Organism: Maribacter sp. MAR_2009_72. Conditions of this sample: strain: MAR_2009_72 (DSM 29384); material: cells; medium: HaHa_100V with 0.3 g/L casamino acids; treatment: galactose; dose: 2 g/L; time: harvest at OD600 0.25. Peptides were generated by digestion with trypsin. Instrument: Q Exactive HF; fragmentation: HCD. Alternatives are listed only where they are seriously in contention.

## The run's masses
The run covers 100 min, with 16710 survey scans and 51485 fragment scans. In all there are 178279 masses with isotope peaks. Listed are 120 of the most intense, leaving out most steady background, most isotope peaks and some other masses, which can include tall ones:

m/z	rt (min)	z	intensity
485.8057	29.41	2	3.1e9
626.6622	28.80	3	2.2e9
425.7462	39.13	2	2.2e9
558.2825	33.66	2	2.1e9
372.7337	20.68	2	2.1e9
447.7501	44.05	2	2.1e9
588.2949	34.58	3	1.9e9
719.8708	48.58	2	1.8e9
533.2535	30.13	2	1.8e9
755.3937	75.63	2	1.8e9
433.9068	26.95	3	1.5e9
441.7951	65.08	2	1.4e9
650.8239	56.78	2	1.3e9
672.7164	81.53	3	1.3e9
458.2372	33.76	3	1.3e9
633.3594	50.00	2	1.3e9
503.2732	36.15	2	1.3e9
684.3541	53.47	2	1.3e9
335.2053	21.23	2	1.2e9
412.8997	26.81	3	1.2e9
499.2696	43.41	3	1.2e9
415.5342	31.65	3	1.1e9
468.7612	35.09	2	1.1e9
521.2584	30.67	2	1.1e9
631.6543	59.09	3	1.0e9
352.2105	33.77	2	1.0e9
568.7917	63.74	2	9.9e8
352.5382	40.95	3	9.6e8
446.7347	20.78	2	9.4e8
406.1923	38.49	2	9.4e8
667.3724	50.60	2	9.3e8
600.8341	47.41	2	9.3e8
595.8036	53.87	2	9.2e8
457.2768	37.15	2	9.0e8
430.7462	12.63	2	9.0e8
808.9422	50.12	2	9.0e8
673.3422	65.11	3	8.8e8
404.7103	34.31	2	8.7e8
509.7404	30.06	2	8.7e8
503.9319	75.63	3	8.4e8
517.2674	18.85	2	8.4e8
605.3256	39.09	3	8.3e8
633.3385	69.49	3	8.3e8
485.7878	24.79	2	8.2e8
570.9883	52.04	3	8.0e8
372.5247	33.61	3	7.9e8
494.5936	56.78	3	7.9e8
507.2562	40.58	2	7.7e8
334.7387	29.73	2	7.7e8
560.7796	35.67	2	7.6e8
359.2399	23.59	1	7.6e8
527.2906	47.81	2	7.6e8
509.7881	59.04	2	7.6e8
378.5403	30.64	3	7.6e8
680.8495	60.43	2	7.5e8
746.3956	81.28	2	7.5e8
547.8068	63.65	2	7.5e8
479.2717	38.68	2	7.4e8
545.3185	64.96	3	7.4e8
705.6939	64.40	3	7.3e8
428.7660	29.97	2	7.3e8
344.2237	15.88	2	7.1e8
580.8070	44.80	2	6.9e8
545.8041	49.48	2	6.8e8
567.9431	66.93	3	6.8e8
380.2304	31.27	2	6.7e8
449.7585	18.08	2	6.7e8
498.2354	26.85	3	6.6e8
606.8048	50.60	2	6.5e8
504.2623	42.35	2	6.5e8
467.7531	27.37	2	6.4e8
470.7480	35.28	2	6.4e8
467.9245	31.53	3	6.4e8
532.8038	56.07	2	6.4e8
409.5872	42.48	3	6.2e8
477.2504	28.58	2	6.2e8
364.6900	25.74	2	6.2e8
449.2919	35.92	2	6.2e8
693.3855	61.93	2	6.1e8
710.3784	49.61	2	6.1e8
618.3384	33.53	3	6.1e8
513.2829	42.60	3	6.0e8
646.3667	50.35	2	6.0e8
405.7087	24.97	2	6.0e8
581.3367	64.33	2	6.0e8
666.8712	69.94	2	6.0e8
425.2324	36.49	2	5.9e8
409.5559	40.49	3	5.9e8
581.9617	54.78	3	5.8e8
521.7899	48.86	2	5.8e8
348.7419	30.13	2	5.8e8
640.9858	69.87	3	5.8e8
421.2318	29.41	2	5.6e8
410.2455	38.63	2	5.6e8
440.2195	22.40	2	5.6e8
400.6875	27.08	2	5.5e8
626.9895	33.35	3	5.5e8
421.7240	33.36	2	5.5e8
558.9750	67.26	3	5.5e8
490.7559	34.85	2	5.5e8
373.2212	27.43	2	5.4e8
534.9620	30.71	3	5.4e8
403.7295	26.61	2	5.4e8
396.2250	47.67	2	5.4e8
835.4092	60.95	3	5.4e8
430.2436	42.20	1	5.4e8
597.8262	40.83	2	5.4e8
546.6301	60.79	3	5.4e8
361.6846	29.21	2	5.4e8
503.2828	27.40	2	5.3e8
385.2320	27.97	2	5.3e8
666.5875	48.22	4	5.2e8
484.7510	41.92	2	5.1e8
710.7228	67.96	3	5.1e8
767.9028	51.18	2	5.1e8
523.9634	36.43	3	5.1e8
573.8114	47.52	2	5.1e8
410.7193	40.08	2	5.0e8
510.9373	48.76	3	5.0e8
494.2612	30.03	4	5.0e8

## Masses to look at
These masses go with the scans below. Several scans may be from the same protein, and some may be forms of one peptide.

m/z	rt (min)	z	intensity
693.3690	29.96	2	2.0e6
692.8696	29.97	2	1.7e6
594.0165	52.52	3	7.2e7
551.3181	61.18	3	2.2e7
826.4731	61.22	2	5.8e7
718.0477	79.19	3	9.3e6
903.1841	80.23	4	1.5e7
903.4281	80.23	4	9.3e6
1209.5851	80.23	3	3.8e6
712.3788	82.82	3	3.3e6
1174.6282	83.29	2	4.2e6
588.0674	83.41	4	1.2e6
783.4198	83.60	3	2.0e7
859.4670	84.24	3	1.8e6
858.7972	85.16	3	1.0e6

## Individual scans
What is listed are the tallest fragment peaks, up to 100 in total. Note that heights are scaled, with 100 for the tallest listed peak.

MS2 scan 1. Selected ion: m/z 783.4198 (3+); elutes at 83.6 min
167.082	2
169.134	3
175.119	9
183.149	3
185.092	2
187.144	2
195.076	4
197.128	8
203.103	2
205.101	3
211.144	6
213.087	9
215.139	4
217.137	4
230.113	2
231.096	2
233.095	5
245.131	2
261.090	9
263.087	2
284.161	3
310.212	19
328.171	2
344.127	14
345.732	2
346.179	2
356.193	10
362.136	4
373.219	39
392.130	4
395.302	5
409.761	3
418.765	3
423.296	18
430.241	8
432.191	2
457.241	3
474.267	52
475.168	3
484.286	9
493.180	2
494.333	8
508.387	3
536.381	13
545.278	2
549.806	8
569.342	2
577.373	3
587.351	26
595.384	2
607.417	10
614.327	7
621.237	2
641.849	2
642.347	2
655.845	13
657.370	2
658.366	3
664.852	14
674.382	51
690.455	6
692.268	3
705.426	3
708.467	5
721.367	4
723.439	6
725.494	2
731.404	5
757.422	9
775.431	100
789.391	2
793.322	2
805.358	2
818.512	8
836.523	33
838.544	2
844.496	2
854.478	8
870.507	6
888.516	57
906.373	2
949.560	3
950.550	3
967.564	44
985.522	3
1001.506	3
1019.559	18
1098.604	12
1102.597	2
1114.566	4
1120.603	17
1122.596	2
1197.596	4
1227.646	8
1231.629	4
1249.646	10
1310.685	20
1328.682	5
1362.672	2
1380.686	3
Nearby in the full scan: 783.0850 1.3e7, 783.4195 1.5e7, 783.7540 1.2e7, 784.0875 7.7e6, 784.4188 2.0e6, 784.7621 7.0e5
Possible identities:
1. IPVIIATQMMETMITSLTPTR at M+1	fairly high
Protein: Pyruvate kinase (pyk, A0ABU7IQZ4, Maribacter cobaltidurans)
Interpreted peaks: 169.134: internal PV-CO; 175.119: y_1; 183.149: a_2; 187.144: internal IT-CO; 197.128: internal PV; 203.103: internal ET-CO; 205.101: internal TM-CO; 211.144: b_2; 213.087: internal ET-H2O; 215.139: internal IT; 217.137: internal MI-CO; 230.113: internal TQ; 231.096: internal ET; 233.095: internal TM; 245.131: internal MI; 261.090: internal ME; 263.087: internal MM; 310.212: b_3; 328.171: internal TMI-H2O; 344.127: internal MET-H2O; 346.179: internal TMI; 356.193: y_3-NH3; 362.136: internal MET; 373.219: y_3; 392.130: internal MME; 395.302: a_4; 423.296: b_4; 432.191: internal ATQM; 457.241: y_4-NH3; 474.267: y_4; 493.180: internal MMET; 494.333: internal PVIIA; 508.387: a_5; 536.381: b_5; 569.342: y_5-H2O; 587.351: y_5; 595.384: internal PVIIAT; 607.417: b_6; 674.382: y_6; 690.455: b_7-H2O; 708.467: b_7; 757.422: y_7-H2O; 775.431: y_7; 818.512: b_8-H2O; 836.523: b_8; 870.507: y_8-H2O; 888.516: y_8; 949.560: b_9-H2O; 967.564: b_9; 1019.559: y_9; 1098.604: b_10; 1102.597: y_10-H2O; 1120.603: y_10; 1227.646: b_11; 1231.629: y_11-H2O; 1249.646: y_11; 1310.685: b_12-H2O; 1362.672: y_12-H2O; 1380.686: y_12

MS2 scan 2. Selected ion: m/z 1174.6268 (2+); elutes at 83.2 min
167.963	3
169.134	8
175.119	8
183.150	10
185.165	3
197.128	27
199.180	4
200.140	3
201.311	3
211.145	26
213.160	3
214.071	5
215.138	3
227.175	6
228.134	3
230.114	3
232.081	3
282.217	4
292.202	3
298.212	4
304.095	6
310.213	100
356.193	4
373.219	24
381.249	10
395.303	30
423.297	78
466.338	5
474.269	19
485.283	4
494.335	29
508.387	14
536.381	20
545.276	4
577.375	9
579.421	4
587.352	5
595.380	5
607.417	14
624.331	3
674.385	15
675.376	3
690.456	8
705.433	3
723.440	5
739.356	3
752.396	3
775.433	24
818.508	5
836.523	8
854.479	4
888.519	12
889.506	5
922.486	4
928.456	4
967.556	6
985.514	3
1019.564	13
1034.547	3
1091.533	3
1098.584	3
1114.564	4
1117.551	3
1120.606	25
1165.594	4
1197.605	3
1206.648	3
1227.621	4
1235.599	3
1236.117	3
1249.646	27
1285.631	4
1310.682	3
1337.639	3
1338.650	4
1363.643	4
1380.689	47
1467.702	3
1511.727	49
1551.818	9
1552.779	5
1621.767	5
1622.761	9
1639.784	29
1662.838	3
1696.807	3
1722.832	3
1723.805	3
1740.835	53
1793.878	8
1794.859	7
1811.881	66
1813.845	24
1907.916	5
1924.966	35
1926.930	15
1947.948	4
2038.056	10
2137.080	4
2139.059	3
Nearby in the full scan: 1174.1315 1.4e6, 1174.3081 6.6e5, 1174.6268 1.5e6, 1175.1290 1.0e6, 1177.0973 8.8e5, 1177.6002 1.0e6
Possible identities:
1. IPVIIATQMMETMITSLTPTR at M+1	high
Protein: Pyruvate kinase (pyk, A0ABU7IQZ4, Maribacter cobaltidurans)
Interpreted peaks: 169.134: internal PV-CO; 175.119: y_1; 183.150: a_2; 185.165: internal VI-CO; 197.128: internal PV; 199.180: internal II-CO; 211.145: b_2; 213.160: internal VI; 215.138: internal IT; 227.175: internal II; 230.114: internal TQ; 282.217: a_3; 292.202: b_3-H2O; 298.212: internal IIA; 310.213: b_3; 356.193: y_3-NH3; 373.219: y_3; 395.303: a_4; 423.297: b_4; 474.269: y_4; 494.335: internal PVIIA; 508.387: a_5; 536.381: b_5; 579.421: a_6; 587.352: y_5; 595.380: internal PVIIAT; 607.417: b_6; 674.385: y_6; 690.456: b_7-H2O; 775.433: y_7; 818.508: b_8-H2O; 836.523: b_8; 888.519: y_8; 967.556: b_9; 1019.564: y_9; 1120.606: y_10; 1249.646: y_11; 1310.682: b_12-H2O; 1380.689: y_12; 1511.727: y_13; 1621.767: y_14-H2O; 1622.761: y_14-NH3; 1639.784: y_14; 1722.832: y_15-H2O; 1723.805: y_15-NH3; 1740.835: y_15; 1793.878: y_16-H2O; 1794.859: y_16-NH3; 1811.881: y_16; 1907.916: y_17-NH3; 1924.966: y_17; 2038.056: y_18

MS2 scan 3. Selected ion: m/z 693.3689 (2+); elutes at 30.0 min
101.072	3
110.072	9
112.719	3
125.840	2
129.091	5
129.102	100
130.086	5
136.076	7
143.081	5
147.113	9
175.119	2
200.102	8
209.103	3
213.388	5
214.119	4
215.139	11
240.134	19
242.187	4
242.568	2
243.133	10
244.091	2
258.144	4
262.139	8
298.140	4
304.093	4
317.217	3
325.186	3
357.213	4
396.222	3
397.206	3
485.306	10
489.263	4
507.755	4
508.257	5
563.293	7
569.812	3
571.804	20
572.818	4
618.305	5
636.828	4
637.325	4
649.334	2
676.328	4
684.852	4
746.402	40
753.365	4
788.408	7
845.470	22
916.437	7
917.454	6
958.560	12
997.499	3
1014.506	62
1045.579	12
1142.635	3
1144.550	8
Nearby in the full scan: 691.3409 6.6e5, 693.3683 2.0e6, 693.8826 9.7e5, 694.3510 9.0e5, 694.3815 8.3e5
Possible identities:
1. IEKPEAVENIDK at M+1	high
Protein: Pyruvate kinase (pyk, A0ABU7IQZ4, Maribacter cobaltidurans)
Interpreted peaks: 129.102: y_1-H2O; 130.086: y_1-NH3; 147.113: y_1; 215.139: a_2; 243.133: b_2; 262.139: y_2; 298.140: internal PEA; 357.213: y_3-H2O; 397.206: internal PEAV; 489.263: y_4; 507.755: y_9^2; 508.257: y_9^2 iso1; 563.293: y_10-NH3^2; 571.804: y_10^2; 618.305: y_5; 788.408: y_7; 917.454: y_8; 997.499: y_9-NH3; 1014.506: y_9

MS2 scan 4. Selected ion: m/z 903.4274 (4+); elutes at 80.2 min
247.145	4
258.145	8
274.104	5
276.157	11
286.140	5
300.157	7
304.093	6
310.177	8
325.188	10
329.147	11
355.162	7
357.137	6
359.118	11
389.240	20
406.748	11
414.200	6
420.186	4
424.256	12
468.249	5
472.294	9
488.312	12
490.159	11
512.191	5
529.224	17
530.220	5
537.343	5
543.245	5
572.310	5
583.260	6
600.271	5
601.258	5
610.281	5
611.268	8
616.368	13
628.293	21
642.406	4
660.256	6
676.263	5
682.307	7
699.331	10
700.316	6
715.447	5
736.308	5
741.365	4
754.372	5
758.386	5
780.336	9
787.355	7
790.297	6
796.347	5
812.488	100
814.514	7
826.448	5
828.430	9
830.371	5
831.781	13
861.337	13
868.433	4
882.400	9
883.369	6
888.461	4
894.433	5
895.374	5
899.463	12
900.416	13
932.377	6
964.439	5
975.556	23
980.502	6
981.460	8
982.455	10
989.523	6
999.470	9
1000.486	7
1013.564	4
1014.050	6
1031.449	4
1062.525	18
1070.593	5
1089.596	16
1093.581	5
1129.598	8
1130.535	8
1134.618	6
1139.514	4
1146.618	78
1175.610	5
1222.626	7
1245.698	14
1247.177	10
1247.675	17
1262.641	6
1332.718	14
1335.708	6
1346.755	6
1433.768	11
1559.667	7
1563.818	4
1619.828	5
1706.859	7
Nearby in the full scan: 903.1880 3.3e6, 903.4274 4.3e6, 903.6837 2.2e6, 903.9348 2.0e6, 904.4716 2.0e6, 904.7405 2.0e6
Possible identities:
1. AEVNDVANSVMDGADAVMLSGETSVGNYPVQVIEK at M+2	fairly high
Protein: Pyruvate kinase (pyk, A0ABU7IQZ4, Maribacter cobaltidurans)
Interpreted peaks: 258.145: y_2-H2O; 274.104: internal SGE; 276.157: y_2; 286.140: internal DVA; 300.157: b_3; 325.188: internal PVQ; 329.147: internal VND; 359.118: internal DGAD; 389.240: y_3; 406.748: y_7^2; 414.200: b_4; 424.256: internal PVQV; 488.312: y_4; 529.224: b_5; 537.343: internal PVQVI; 610.281: b_6-H2O; 611.268: b_6-NH3; 616.368: y_5; 628.293: b_6; 682.307: b_7-NH3; 699.331: b_7; 796.347: b_8-NH3; 812.488: y_7; 882.400: b_9-H2O; 900.416: b_9; 975.556: y_8; 981.460: b_10-H2O; 982.455: b_10-NH3; 999.470: b_10; 1089.596: y_9; 1129.598: y_10-NH3; 1146.618: y_10; 1245.698: y_11; 1332.718: y_12; 1433.768: y_13; 1559.667: b_16; 1619.828: y_15; 1706.859: y_16

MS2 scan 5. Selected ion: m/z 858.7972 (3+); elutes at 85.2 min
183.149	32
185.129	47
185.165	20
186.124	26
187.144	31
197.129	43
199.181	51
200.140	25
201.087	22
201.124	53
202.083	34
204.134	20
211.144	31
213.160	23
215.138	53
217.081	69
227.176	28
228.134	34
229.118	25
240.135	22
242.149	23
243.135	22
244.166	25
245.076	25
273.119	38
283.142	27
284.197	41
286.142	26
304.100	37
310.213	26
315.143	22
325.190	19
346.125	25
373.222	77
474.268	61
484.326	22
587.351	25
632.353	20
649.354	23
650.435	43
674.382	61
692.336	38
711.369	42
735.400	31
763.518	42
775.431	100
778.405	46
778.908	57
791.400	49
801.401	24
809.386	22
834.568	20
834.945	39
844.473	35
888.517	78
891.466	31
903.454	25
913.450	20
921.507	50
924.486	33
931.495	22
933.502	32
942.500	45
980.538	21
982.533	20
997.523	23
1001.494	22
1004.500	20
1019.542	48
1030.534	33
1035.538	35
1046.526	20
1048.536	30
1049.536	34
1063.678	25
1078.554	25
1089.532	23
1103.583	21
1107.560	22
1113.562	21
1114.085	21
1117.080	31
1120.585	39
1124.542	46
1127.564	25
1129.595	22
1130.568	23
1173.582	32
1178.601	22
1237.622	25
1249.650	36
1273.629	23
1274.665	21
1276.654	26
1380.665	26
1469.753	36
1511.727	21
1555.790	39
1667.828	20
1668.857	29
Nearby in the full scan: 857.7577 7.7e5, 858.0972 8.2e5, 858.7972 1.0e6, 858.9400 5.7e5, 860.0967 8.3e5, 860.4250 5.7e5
Possible identities:
1. ARIPVIIATQMMETMITSLTPTR	high
Protein: Pyruvate kinase (pyk, A0ABU7IQZ4, Maribacter cobaltidurans)
Interpreted peaks: 310.213: internal IPV; 373.222: y_3; 474.268: y_4; 587.351: y_5; 650.435: b_6; 674.382: y_6; 763.518: b_7; 775.431: y_7; 834.568: b_8; 834.945: b_15-H2O^2; 888.517: y_8; 891.466: b_16-H2O^2; 942.500: b_17-NH3^2; 1019.542: y_9; 1063.678: b_10; 1103.583: y_10-NH3; 1120.585: y_10; 1249.650: y_11; 1380.665: y_12; 1511.727: y_13; 1668.857: b_15-H2O

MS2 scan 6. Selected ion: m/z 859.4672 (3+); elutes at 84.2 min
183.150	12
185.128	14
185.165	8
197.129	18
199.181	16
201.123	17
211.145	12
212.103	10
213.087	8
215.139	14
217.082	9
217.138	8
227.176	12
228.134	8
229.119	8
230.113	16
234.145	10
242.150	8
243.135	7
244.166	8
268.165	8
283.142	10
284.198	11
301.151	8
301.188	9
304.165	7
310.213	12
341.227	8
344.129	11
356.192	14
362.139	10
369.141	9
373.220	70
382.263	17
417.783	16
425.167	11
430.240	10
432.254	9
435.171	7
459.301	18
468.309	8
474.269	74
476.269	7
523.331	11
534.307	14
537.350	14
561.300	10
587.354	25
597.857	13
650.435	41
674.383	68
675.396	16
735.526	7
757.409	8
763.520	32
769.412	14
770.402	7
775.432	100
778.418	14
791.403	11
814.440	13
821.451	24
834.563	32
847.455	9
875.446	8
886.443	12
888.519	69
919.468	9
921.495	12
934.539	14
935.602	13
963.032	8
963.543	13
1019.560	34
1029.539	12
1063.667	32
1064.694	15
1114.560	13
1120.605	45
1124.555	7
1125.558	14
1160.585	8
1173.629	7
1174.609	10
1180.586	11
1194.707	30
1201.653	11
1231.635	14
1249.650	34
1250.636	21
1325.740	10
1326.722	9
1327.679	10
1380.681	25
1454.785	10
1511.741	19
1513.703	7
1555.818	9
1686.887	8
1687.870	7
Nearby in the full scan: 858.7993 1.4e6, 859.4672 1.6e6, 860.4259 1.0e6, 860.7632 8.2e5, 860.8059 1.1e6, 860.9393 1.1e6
Possible identities:
1. ARIPVIIATQMMETMITSLTPTR at M+2	high
Protein: Pyruvate kinase (pyk, A0ABU7IQZ4, Maribacter cobaltidurans)
Interpreted peaks: 183.150: internal IP-CO; 185.128: internal IA; 197.129: internal PV; 199.181: internal II-CO; 201.123: internal SL; 211.145: internal IP; 212.103: internal TQ-H2O; 215.139: internal IT; 227.176: internal II; 230.113: internal TQ; 283.142: internal ATQ-H2O; 301.151: internal ATQ; 310.213: internal IPV; 341.227: b_3; 344.129: internal MET-H2O; 356.192: y_3-NH3; 362.139: internal MET; 373.220: y_3; 382.263: b_7^2; 417.783: b_8^2; 459.301: b_9-H2O^2; 468.309: b_9^2; 474.269: y_4; 523.331: b_10-H2O^2; 537.350: b_5; 587.354: y_5; 597.857: b_11^2; 650.435: b_6; 674.383: y_6; 735.526: a_7; 763.520: b_7; 769.412: b_14-H2O^2; 775.432: y_7; 778.418: b_14^2; 834.563: b_8; 888.519: y_8; 935.602: b_9; 1019.560: y_9; 1063.667: b_10; 1120.605: y_10; 1194.707: b_11; 1231.635: y_11-H2O; 1249.650: y_11; 1325.740: b_12; 1380.681: y_12; 1454.785: b_13; 1511.741: y_13; 1555.818: b_14; 1686.887: b_15

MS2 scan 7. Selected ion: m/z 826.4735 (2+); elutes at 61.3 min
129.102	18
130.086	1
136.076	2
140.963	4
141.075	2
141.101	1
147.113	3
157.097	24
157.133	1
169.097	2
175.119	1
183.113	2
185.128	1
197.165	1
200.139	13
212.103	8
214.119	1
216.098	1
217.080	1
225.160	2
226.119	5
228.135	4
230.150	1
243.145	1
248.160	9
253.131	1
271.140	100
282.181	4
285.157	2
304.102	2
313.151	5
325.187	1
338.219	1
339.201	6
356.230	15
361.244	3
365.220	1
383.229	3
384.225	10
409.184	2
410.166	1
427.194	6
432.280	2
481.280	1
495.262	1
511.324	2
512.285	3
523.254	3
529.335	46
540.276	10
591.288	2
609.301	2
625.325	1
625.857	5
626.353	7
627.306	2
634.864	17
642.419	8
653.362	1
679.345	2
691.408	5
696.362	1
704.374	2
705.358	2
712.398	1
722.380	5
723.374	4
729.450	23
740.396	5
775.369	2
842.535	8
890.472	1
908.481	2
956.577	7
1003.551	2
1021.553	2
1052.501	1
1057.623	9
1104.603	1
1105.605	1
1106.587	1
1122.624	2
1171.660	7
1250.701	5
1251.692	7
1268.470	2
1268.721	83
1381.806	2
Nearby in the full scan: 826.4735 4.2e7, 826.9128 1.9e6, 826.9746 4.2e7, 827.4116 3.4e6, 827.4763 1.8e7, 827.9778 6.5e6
Possible identities:
1. GVNLPNTNISLPALTK	high
Protein: Pyruvate kinase (pyk, A0ABU7IQZ4, Maribacter cobaltidurans)
Interpreted peaks: 129.102: a_2; 130.086: y_1-NH3; 141.101: internal PA-CO; 147.113: y_1; 157.097: b_2; 157.133: internal AL-CO; 169.097: internal PA; 185.128: internal AL; 200.139: internal NL-CO; 212.103: internal PN; 214.119: internal VN; 216.098: internal NT; 228.135: internal NL; 230.150: y_2-H2O; 243.145: a_3; 248.160: y_2; 253.131: b_3-H2O; 271.140: b_3; 282.181: internal LPA; 313.151: internal PNT; 325.187: internal NLP; 356.230: a_4; 361.244: y_3; 383.229: internal PALT; 384.225: b_4; 427.194: internal PNTN; 432.280: y_4; 481.280: b_5; 511.324: y_5-H2O; 529.335: y_5; 540.276: internal PNTNI; 625.857: y_12-H2O^2; 626.353: y_12-NH3^2; 627.306: internal PNTNIS; 634.864: y_12^2; 642.419: y_6; 679.345: b_7-NH3; 691.408: y_13^2; 696.362: b_7; 729.450: y_7; 842.535: y_8; 956.577: y_9; 1057.623: y_10; 1105.605: b_11-H2O; 1106.587: b_11-NH3; 1171.660: y_11; 1250.701: y_12-H2O; 1251.692: y_12-NH3; 1268.721: y_12; 1381.806: y_13

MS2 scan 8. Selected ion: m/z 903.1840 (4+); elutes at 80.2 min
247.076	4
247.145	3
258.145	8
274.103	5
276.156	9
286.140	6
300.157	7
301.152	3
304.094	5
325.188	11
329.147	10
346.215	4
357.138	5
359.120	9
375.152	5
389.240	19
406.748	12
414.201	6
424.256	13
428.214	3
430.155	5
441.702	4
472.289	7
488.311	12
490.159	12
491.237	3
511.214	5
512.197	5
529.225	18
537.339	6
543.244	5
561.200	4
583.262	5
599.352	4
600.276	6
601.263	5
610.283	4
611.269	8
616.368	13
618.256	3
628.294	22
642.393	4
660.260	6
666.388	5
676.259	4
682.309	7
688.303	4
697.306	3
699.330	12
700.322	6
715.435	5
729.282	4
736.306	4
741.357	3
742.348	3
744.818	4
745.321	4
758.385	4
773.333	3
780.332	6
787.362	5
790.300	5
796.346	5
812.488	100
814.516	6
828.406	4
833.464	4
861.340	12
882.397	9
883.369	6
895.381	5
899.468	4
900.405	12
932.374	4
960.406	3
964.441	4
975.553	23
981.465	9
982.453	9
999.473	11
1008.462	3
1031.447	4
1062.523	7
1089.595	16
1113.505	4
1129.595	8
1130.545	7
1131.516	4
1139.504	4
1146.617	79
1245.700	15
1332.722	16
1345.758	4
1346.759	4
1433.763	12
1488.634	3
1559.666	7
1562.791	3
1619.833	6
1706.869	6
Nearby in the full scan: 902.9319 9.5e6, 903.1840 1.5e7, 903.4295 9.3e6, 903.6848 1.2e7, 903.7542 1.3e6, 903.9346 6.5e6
Possible identities:
1. AEVNDVANSVMDGADAVMLSGETSVGNYPVQVIEK at M+1	high
Protein: Pyruvate kinase (pyk, A0ABU7IQZ4, Maribacter cobaltidurans)
Interpreted peaks: 247.076: internal MD; 258.145: y_2-H2O; 274.103: internal SGE; 276.156: y_2; 286.140: internal DVA; 300.157: b_3; 301.152: internal NSV; 325.188: internal PVQ; 329.147: internal VND; 359.120: internal DGAD; 375.152: internal SGET; 389.240: y_3; 406.748: y_7^2; 414.201: b_4; 424.256: internal PVQV; 428.214: internal VNDV; 488.311: y_4; 511.214: b_5-H2O; 512.197: b_5-NH3; 529.225: b_5; 537.339: internal PVQVI; 610.283: b_6-H2O; 611.269: b_6-NH3; 616.368: y_5; 628.294: b_6; 682.309: b_7-NH3; 699.330: b_7; 715.435: y_6; 796.346: b_8-NH3; 812.488: y_7; 882.397: b_9-H2O; 900.405: b_9; 975.553: y_8; 981.465: b_10-H2O; 982.453: b_10-NH3; 999.473: b_10; 1089.595: y_9; 1129.595: y_10-NH3; 1146.617: y_10; 1245.700: y_11; 1332.722: y_12; 1433.763: y_13; 1488.634: b_15; 1559.666: b_16; 1562.791: y_14; 1619.833: y_15; 1706.869: y_16

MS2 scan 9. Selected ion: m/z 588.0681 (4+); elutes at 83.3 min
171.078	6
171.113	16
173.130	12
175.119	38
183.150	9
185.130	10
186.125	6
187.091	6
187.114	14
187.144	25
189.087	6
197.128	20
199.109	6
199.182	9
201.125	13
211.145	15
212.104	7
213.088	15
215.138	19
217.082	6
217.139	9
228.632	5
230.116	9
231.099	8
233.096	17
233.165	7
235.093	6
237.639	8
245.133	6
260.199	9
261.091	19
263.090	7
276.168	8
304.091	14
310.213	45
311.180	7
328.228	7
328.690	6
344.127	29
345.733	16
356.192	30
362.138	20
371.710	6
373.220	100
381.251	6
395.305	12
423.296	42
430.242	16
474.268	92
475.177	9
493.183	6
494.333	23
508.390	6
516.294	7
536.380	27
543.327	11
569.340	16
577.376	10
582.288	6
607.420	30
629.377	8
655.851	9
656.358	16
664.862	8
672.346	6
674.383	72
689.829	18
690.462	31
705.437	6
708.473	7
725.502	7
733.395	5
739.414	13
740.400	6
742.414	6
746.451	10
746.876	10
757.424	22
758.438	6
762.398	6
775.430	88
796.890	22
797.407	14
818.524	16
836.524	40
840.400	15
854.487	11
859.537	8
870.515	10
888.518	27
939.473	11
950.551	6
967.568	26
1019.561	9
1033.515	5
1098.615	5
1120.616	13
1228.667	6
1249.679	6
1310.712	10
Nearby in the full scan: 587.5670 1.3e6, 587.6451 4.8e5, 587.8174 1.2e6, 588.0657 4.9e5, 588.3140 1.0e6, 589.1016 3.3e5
Possible identities:
1. IPVIIATQMMETMITSLTPTR at M+2	high
Protein: Pyruvate kinase (pyk, A0ABU7IQZ4, Maribacter cobaltidurans)
Interpreted peaks: 171.078: internal TS-H2O; 171.113: internal TP-CO; 173.130: internal SL-CO; 175.119: y_1; 183.150: a_2; 185.130: internal IA; 187.114: y_3^2; 187.144: internal IT-CO; 189.087: internal TS; 197.128: internal PV; 199.109: internal TP; 201.125: internal SL; 211.145: b_2; 212.104: internal TQ-H2O; 213.088: internal ET-H2O; 215.138: internal IT; 217.139: internal MI-CO; 228.632: y_4-H2O^2; 230.116: internal TQ; 231.099: internal ET; 233.096: internal TM; 235.093: internal MM-CO; 237.639: y_4^2; 245.133: internal MI; 261.091: internal ME; 263.090: internal MM; 276.168: y_2; 310.213: b_3; 328.690: y_6-H2O^2; 344.127: internal MET-H2O; 356.192: y_3-NH3; 362.138: internal MET; 373.220: y_3; 395.305: a_4; 423.296: b_4; 474.268: y_4; 493.183: internal MMET; 494.333: internal PVIIA; 508.390: a_5; 536.380: b_5; 569.340: y_5-H2O; 607.420: b_6; 674.383: y_6; 690.462: b_7-H2O; 708.473: b_7; 757.424: y_7-H2O; 775.430: y_7; 818.524: b_8-H2O; 836.524: b_8; 870.515: y_8-H2O; 888.518: y_8; 950.551: b_9-NH3; 967.568: b_9; 1019.561: y_9; 1098.615: b_10; 1120.616: y_10

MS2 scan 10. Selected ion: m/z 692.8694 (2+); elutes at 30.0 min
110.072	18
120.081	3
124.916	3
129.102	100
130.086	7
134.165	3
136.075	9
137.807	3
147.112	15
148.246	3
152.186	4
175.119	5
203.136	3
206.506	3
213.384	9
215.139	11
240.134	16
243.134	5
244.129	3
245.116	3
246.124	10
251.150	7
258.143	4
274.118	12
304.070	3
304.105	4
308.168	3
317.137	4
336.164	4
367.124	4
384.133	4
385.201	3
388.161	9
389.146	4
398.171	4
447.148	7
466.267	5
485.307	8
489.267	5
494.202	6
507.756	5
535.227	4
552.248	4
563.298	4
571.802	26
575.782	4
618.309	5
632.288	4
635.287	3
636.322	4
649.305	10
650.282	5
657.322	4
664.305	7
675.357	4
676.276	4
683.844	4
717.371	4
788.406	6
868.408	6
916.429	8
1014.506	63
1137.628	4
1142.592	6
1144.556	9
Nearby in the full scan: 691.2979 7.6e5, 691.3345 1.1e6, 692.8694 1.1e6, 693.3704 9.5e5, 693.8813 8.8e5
Possible identities:
1. IEKPEAVENIDK	high
Protein: Pyruvate kinase (pyk, A0ABU7IQZ4, Maribacter cobaltidurans)
Interpreted peaks: 129.102: y_1-H2O; 130.086: y_1-NH3; 147.112: y_1; 215.139: a_2; 243.134: b_2; 244.129: y_2-H2O; 245.116: y_2-NH3; 489.267: y_4; 507.756: y_9^2; 563.298: y_10-NH3^2; 571.802: y_10^2; 618.309: y_5; 636.322: y_11^2; 717.371: y_6; 788.406: y_7; 1014.506: y_9; 1142.592: y_10

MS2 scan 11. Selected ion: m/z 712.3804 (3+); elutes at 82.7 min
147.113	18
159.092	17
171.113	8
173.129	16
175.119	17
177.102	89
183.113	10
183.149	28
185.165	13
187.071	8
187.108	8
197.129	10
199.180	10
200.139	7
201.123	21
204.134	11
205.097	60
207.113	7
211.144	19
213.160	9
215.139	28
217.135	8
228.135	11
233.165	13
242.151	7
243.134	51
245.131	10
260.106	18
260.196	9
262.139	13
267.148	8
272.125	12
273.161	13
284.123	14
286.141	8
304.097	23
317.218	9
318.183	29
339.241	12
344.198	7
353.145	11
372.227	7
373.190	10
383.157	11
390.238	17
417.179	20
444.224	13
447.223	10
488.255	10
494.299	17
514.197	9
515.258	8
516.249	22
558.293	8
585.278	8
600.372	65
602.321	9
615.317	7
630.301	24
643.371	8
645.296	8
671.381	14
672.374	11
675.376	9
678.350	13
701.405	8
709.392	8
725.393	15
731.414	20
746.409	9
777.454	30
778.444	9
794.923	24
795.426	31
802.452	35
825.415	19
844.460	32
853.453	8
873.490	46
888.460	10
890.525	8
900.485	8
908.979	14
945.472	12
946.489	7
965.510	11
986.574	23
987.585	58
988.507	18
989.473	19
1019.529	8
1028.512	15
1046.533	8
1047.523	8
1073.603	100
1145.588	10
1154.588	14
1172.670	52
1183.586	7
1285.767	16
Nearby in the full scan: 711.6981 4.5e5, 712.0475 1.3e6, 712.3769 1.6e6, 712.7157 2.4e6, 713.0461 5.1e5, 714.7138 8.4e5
Possible identities:
1. GFLEVGDMLVSLAAMPIKDK at M+1	high
Protein: Pyruvate kinase (pyk, A0ABU7IQZ4, Maribacter cobaltidurans)
Interpreted peaks: 147.113: y_1; 173.129: internal SL-CO; 177.102: a_2; 183.113: internal SL-H2O; 183.149: internal PI-CO; 185.165: internal LV-CO; 187.108: y_3-NH3^2; 201.123: internal SL; 205.097: b_2; 211.144: internal PI; 213.160: internal LV; 215.139: internal LE-CO; 217.135: internal ML-CO; 243.134: internal LE; 245.131: internal ML; 262.139: y_2; 272.125: internal VGD; 286.141: internal EVG; 304.097: internal GDM; 318.183: b_3; 339.241: internal PIK; 344.198: internal MLV; 372.227: y_3-H2O; 390.238: y_3; 417.179: internal GDML; 447.223: b_4; 600.372: y_5; 643.371: y_12^2; 731.414: y_6; 794.923: y_15^2; 795.426: y_15^2 iso1; 802.452: y_7; 844.460: y_16^2; 873.490: y_8; 900.485: y_17-NH3^2; 908.979: y_17^2; 965.510: y_18^2; 986.574: y_9; 987.585: y_9 iso1; 1073.603: y_10; 1172.670: y_11; 1285.767: y_12

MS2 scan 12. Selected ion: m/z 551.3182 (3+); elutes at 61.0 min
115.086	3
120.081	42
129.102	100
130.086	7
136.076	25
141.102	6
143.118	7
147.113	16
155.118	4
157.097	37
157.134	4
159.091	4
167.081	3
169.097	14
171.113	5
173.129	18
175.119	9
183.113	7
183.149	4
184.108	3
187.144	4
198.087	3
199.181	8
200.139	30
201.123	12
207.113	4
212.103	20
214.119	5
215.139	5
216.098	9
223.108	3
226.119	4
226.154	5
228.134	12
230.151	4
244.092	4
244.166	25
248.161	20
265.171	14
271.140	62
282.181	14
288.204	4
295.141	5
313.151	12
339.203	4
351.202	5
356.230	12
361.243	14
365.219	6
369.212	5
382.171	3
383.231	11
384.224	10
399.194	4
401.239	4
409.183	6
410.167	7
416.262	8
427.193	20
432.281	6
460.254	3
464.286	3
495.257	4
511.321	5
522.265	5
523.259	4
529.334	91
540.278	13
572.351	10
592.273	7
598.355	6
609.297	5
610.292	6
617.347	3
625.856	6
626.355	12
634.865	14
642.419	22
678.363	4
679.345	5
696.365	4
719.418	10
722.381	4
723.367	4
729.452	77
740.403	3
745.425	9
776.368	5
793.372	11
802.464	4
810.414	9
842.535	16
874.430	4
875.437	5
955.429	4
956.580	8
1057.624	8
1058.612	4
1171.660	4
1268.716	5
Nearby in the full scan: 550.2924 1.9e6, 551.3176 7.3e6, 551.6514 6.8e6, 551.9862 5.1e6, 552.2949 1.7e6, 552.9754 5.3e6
Same neutral mass as scan 7, at another charge and at about the same time. The peaks in common include that scan's y_6, y_7, y_8, y_9, y_10, y_11, y_12 and y_12^2.
Possible identities:
1. GVNLPNTNISLPALTK	high
Protein: Pyruvate kinase (pyk, A0ABU7IQZ4, Maribacter cobaltidurans)
Interpreted peaks: 129.102: a_2; 130.086: y_1-NH3; 141.102: internal PA-CO; 147.113: y_1; 157.097: b_2; 169.097: internal PA; 173.129: internal IS-CO; 183.113: internal IS-H2O; 184.108: internal PN-CO; 187.144: internal LT-CO; 198.087: internal NT-H2O; 200.139: internal NL-CO; 201.123: internal IS; 212.103: internal PN; 214.119: internal VN; 215.139: internal LT; 216.098: internal NT; 228.134: internal NL; 230.151: y_2-H2O; 248.161: y_2; 265.171: y_5^2; 271.140: b_3; 282.181: internal LPA; 295.141: internal PNT-H2O; 313.151: internal PNT; 356.230: a_4; 361.243: y_3; 369.212: internal SLPA; 383.231: internal PALT; 384.224: b_4; 427.193: internal PNTN; 432.281: y_4; 511.321: y_5-H2O; 529.334: y_5; 540.278: internal PNTNI; 625.856: y_12-H2O^2; 626.355: y_12-NH3^2; 634.865: y_12^2; 642.419: y_6; 678.363: b_7-H2O; 679.345: b_7-NH3; 696.365: b_7; 729.452: y_7; 810.414: b_8; 842.535: y_8; 956.580: y_9; 1057.624: y_10; 1171.660: y_11; 1268.716: y_12

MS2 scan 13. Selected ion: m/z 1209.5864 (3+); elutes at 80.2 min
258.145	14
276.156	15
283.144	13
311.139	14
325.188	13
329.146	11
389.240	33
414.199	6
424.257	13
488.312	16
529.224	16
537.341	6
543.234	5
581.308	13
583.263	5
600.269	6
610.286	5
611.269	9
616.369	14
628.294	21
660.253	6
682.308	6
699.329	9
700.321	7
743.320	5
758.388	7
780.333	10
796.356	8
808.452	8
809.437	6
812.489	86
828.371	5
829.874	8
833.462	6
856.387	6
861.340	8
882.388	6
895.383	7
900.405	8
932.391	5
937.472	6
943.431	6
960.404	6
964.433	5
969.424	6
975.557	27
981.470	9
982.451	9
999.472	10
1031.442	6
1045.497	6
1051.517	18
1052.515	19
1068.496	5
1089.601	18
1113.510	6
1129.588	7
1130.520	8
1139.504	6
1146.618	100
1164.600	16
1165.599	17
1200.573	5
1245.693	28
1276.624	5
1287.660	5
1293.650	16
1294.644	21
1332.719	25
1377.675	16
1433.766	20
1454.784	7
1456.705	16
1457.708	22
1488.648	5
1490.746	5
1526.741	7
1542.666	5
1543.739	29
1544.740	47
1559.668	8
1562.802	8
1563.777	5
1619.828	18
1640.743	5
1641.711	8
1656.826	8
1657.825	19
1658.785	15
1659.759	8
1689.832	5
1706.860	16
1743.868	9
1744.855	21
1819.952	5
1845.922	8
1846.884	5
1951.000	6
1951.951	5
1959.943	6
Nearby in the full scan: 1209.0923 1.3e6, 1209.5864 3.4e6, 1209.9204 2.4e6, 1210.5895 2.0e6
Possible identities:
1. AEVNDVANSVMDGADAVM[Oxidation]LSGETSVGNYPVQVIEK at M+2	fairly high
Protein: Pyruvate kinase (pyk, A0ABU7IQZ4, Maribacter cobaltidurans)
Interpreted peaks: 258.145: y_2-H2O; 276.156: y_2; 325.188: internal PVQ; 329.146: internal VND; 389.240: y_3; 414.199: b_4; 424.257: internal PVQV; 488.312: y_4; 529.224: b_5; 537.341: internal PVQVI; 610.286: b_6-H2O; 611.269: b_6-NH3; 616.369: y_5; 628.294: b_6; 682.308: b_7-NH3; 699.329: b_7; 796.356: b_8-NH3; 812.489: y_7; 882.388: b_9-H2O; 900.405: b_9; 975.557: y_8; 981.470: b_10-H2O; 982.451: b_10-NH3; 999.472: b_10; 1089.601: y_9; 1129.588: y_10-NH3; 1130.520: b_11; 1146.618: y_10; 1245.693: y_11; 1332.719: y_12; 1433.766: y_13; 1488.648: b_15; 1542.666: b_16-NH3; 1559.668: b_16; 1562.802: y_14; 1619.828: y_15; 1640.743: b_17-H2O; 1641.711: b_17-NH3; 1689.832: y_16-NH3; 1706.860: y_16; 1819.952: y_17

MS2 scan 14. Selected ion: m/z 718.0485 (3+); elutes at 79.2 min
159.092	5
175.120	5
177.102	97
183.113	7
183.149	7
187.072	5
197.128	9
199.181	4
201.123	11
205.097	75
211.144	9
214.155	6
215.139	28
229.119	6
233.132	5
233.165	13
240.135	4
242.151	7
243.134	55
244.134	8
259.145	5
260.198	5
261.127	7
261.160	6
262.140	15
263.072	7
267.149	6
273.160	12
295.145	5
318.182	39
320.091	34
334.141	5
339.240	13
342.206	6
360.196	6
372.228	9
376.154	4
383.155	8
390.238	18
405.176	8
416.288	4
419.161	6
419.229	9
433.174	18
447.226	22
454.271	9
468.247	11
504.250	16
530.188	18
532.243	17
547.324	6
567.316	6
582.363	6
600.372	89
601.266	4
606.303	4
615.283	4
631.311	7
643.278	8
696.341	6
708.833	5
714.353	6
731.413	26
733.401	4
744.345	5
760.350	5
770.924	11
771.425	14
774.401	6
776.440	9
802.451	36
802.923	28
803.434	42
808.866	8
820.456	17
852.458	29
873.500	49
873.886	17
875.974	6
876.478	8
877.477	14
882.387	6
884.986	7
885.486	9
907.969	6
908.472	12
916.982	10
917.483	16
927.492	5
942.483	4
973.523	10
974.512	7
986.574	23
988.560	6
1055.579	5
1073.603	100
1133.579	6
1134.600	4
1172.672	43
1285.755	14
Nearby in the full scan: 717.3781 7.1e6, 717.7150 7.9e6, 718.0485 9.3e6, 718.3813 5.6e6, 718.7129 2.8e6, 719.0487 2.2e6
Possible identities:
1. GFLEVGDM[Oxidation]LVSLAAMPIKDK at M+2	high
Protein: Pyruvate kinase (pyk, A0ABU7IQZ4, Maribacter cobaltidurans)
Interpreted peaks: 177.102: a_2; 183.113: internal SL-H2O; 183.149: internal PI-CO; 201.123: internal SL; 205.097: b_2; 211.144: internal PI; 215.139: internal LE-CO; 229.119: internal EV; 233.132: internal M[Oxidation]L-CO; 233.165: internal FL-CO; 243.134: internal LE; 261.127: internal M[Oxidation]L; 261.160: internal FL; 262.140: y_2; 263.072: internal DM[Oxidation]; 318.182: b_3; 320.091: internal GDM[Oxidation]; 339.240: internal PIK; 360.196: internal M[Oxidation]LV; 372.228: y_3-H2O; 376.154: internal DM[Oxidation]L; 390.238: y_3; 419.161: internal VGDM[Oxidation]; 419.229: a_4; 433.174: internal GDM[Oxidation]L; 447.226: b_4; 582.363: y_5-H2O; 600.372: y_5; 731.413: y_6; 770.924: y_15-CH4SO^2; 771.425: y_15-CH4SO^2 iso1; 802.451: y_7; 802.923: y_15^2; 820.456: y_16-CH4SO^2; 852.458: y_16^2; 884.986: y_17-CH4SO^2; 885.486: y_17-CH4SO^2 iso1; 907.969: y_17-H2O^2; 908.472: y_17-NH3^2; 916.982: y_17^2; 917.483: y_17^2 iso1; 973.523: y_18^2; 986.574: y_9; 1073.603: y_10; 1172.672: y_11; 1285.755: y_12

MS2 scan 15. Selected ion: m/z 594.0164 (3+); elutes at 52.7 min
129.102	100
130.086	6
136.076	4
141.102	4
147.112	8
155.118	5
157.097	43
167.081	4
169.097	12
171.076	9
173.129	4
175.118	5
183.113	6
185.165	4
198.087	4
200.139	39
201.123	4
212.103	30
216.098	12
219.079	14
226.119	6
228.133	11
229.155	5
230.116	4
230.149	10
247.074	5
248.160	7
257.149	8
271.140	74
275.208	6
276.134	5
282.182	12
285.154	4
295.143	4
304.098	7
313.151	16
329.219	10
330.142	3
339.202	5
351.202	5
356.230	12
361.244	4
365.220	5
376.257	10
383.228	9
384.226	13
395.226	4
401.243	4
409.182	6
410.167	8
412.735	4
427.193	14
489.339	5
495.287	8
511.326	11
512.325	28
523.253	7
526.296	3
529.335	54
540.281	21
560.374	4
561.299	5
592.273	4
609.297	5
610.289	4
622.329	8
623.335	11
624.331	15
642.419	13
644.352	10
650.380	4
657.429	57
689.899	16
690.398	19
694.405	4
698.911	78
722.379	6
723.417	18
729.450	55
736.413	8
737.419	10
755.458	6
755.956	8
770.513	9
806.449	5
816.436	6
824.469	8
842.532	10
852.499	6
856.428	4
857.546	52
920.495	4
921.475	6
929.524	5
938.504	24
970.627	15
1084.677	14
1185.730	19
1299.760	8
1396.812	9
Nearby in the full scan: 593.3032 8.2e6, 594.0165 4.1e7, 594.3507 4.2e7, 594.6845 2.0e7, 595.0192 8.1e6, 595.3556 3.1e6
Relative to scan 12, this peptide measures about 128.09 Da heavier. Shared peaks include scan 12's b_2, b_3, b_4 and y_1. Shifted by that mass, divided by the ion's charge: that scan's y_2 to 376.257 (y_3 here), y_3 to 489.339 (y_4 here), y_4 to 560.374 (y_5 here), y_5 to 657.429 (y_6 here), y_5^2 to 329.219 (y_6^2 here).
Possible identities:
1. GVNLPNTNISLPALTKK	high
Protein: Pyruvate kinase (pyk, A0ABU7IQZ4, Maribacter cobaltidurans)
Interpreted peaks: 129.102: a_2; 130.086: y_1-NH3; 141.102: internal PA-CO; 147.112: y_1; 157.097: b_2; 169.097: internal PA; 173.129: internal IS-CO; 183.113: internal IS-H2O; 198.087: internal NT-H2O; 200.139: internal NL-CO; 201.123: internal IS; 212.103: internal PN; 216.098: internal NT; 228.133: internal NL; 230.149: internal TK; 271.140: b_3; 275.208: y_2; 282.182: internal LPA; 295.143: internal PNT-H2O; 313.151: internal PNT; 329.219: y_6^2; 330.142: internal NTN; 356.230: a_4; 376.257: y_3; 383.228: internal PALT; 384.226: b_4; 427.193: internal PNTN; 489.339: y_4; 511.326: internal PALTK; 540.281: internal PNTNI; 560.374: y_5; 650.380: y_12^2; 657.429: y_6; 689.899: y_13-H2O^2; 690.398: y_13-NH3^2; 698.911: y_13^2; 755.458: y_14^2; 755.956: y_14^2 iso1; 770.513: y_7; 857.546: y_8; 970.627: y_9; 1084.677: y_10; 1185.730: y_11; 1299.760: y_12; 1396.812: y_13

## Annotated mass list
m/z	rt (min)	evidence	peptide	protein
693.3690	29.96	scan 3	IEKPEAVENIDK at M+1	pyk
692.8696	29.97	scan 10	IEKPEAVENIDK	pyk
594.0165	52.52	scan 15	GVNLPNTNISLPALTKK	pyk
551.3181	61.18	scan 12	GVNLPNTNISLPALTK	pyk
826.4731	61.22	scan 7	GVNLPNTNISLPALTK	pyk
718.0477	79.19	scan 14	GFLEVGDM[Oxidation]LVSLAAMPIKDK at M+2	pyk
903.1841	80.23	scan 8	AEVNDVANSVMDGADAVMLSGETSVGNYPVQVIEK at M+1	pyk
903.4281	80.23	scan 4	AEVNDVANSVMDGADAVMLSGETSVGNYPVQVIEK at M+2	pyk
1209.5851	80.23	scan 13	AEVNDVANSVMDGADAVM[Oxidation]LSGETSVGNYPVQVIEK at M+2	pyk
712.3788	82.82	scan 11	GFLEVGDMLVSLAAMPIKDK at M+1	pyk
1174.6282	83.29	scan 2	IPVIIATQMMETMITSLTPTR at M+1	pyk
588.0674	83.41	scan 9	IPVIIATQMMETMITSLTPTR at M+2	pyk
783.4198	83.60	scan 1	IPVIIATQMMETMITSLTPTR at M+1	pyk
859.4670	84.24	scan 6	ARIPVIIATQMMETMITSLTPTR at M+2	pyk
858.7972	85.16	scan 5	ARIPVIIATQMMETMITSLTPTR	pyk

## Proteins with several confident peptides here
- Scans 1, 2, 3, 4, 5, 6, 7, 8, 9, 10, 11, 12, 13, 14 and 15: 7 peptides of Pyruvate kinase (pyk, A0ABU7IQZ4, Maribacter cobaltidurans). These scans cover residues 159-175, 223-234, 272-329 and 445-464 of its 480 residues.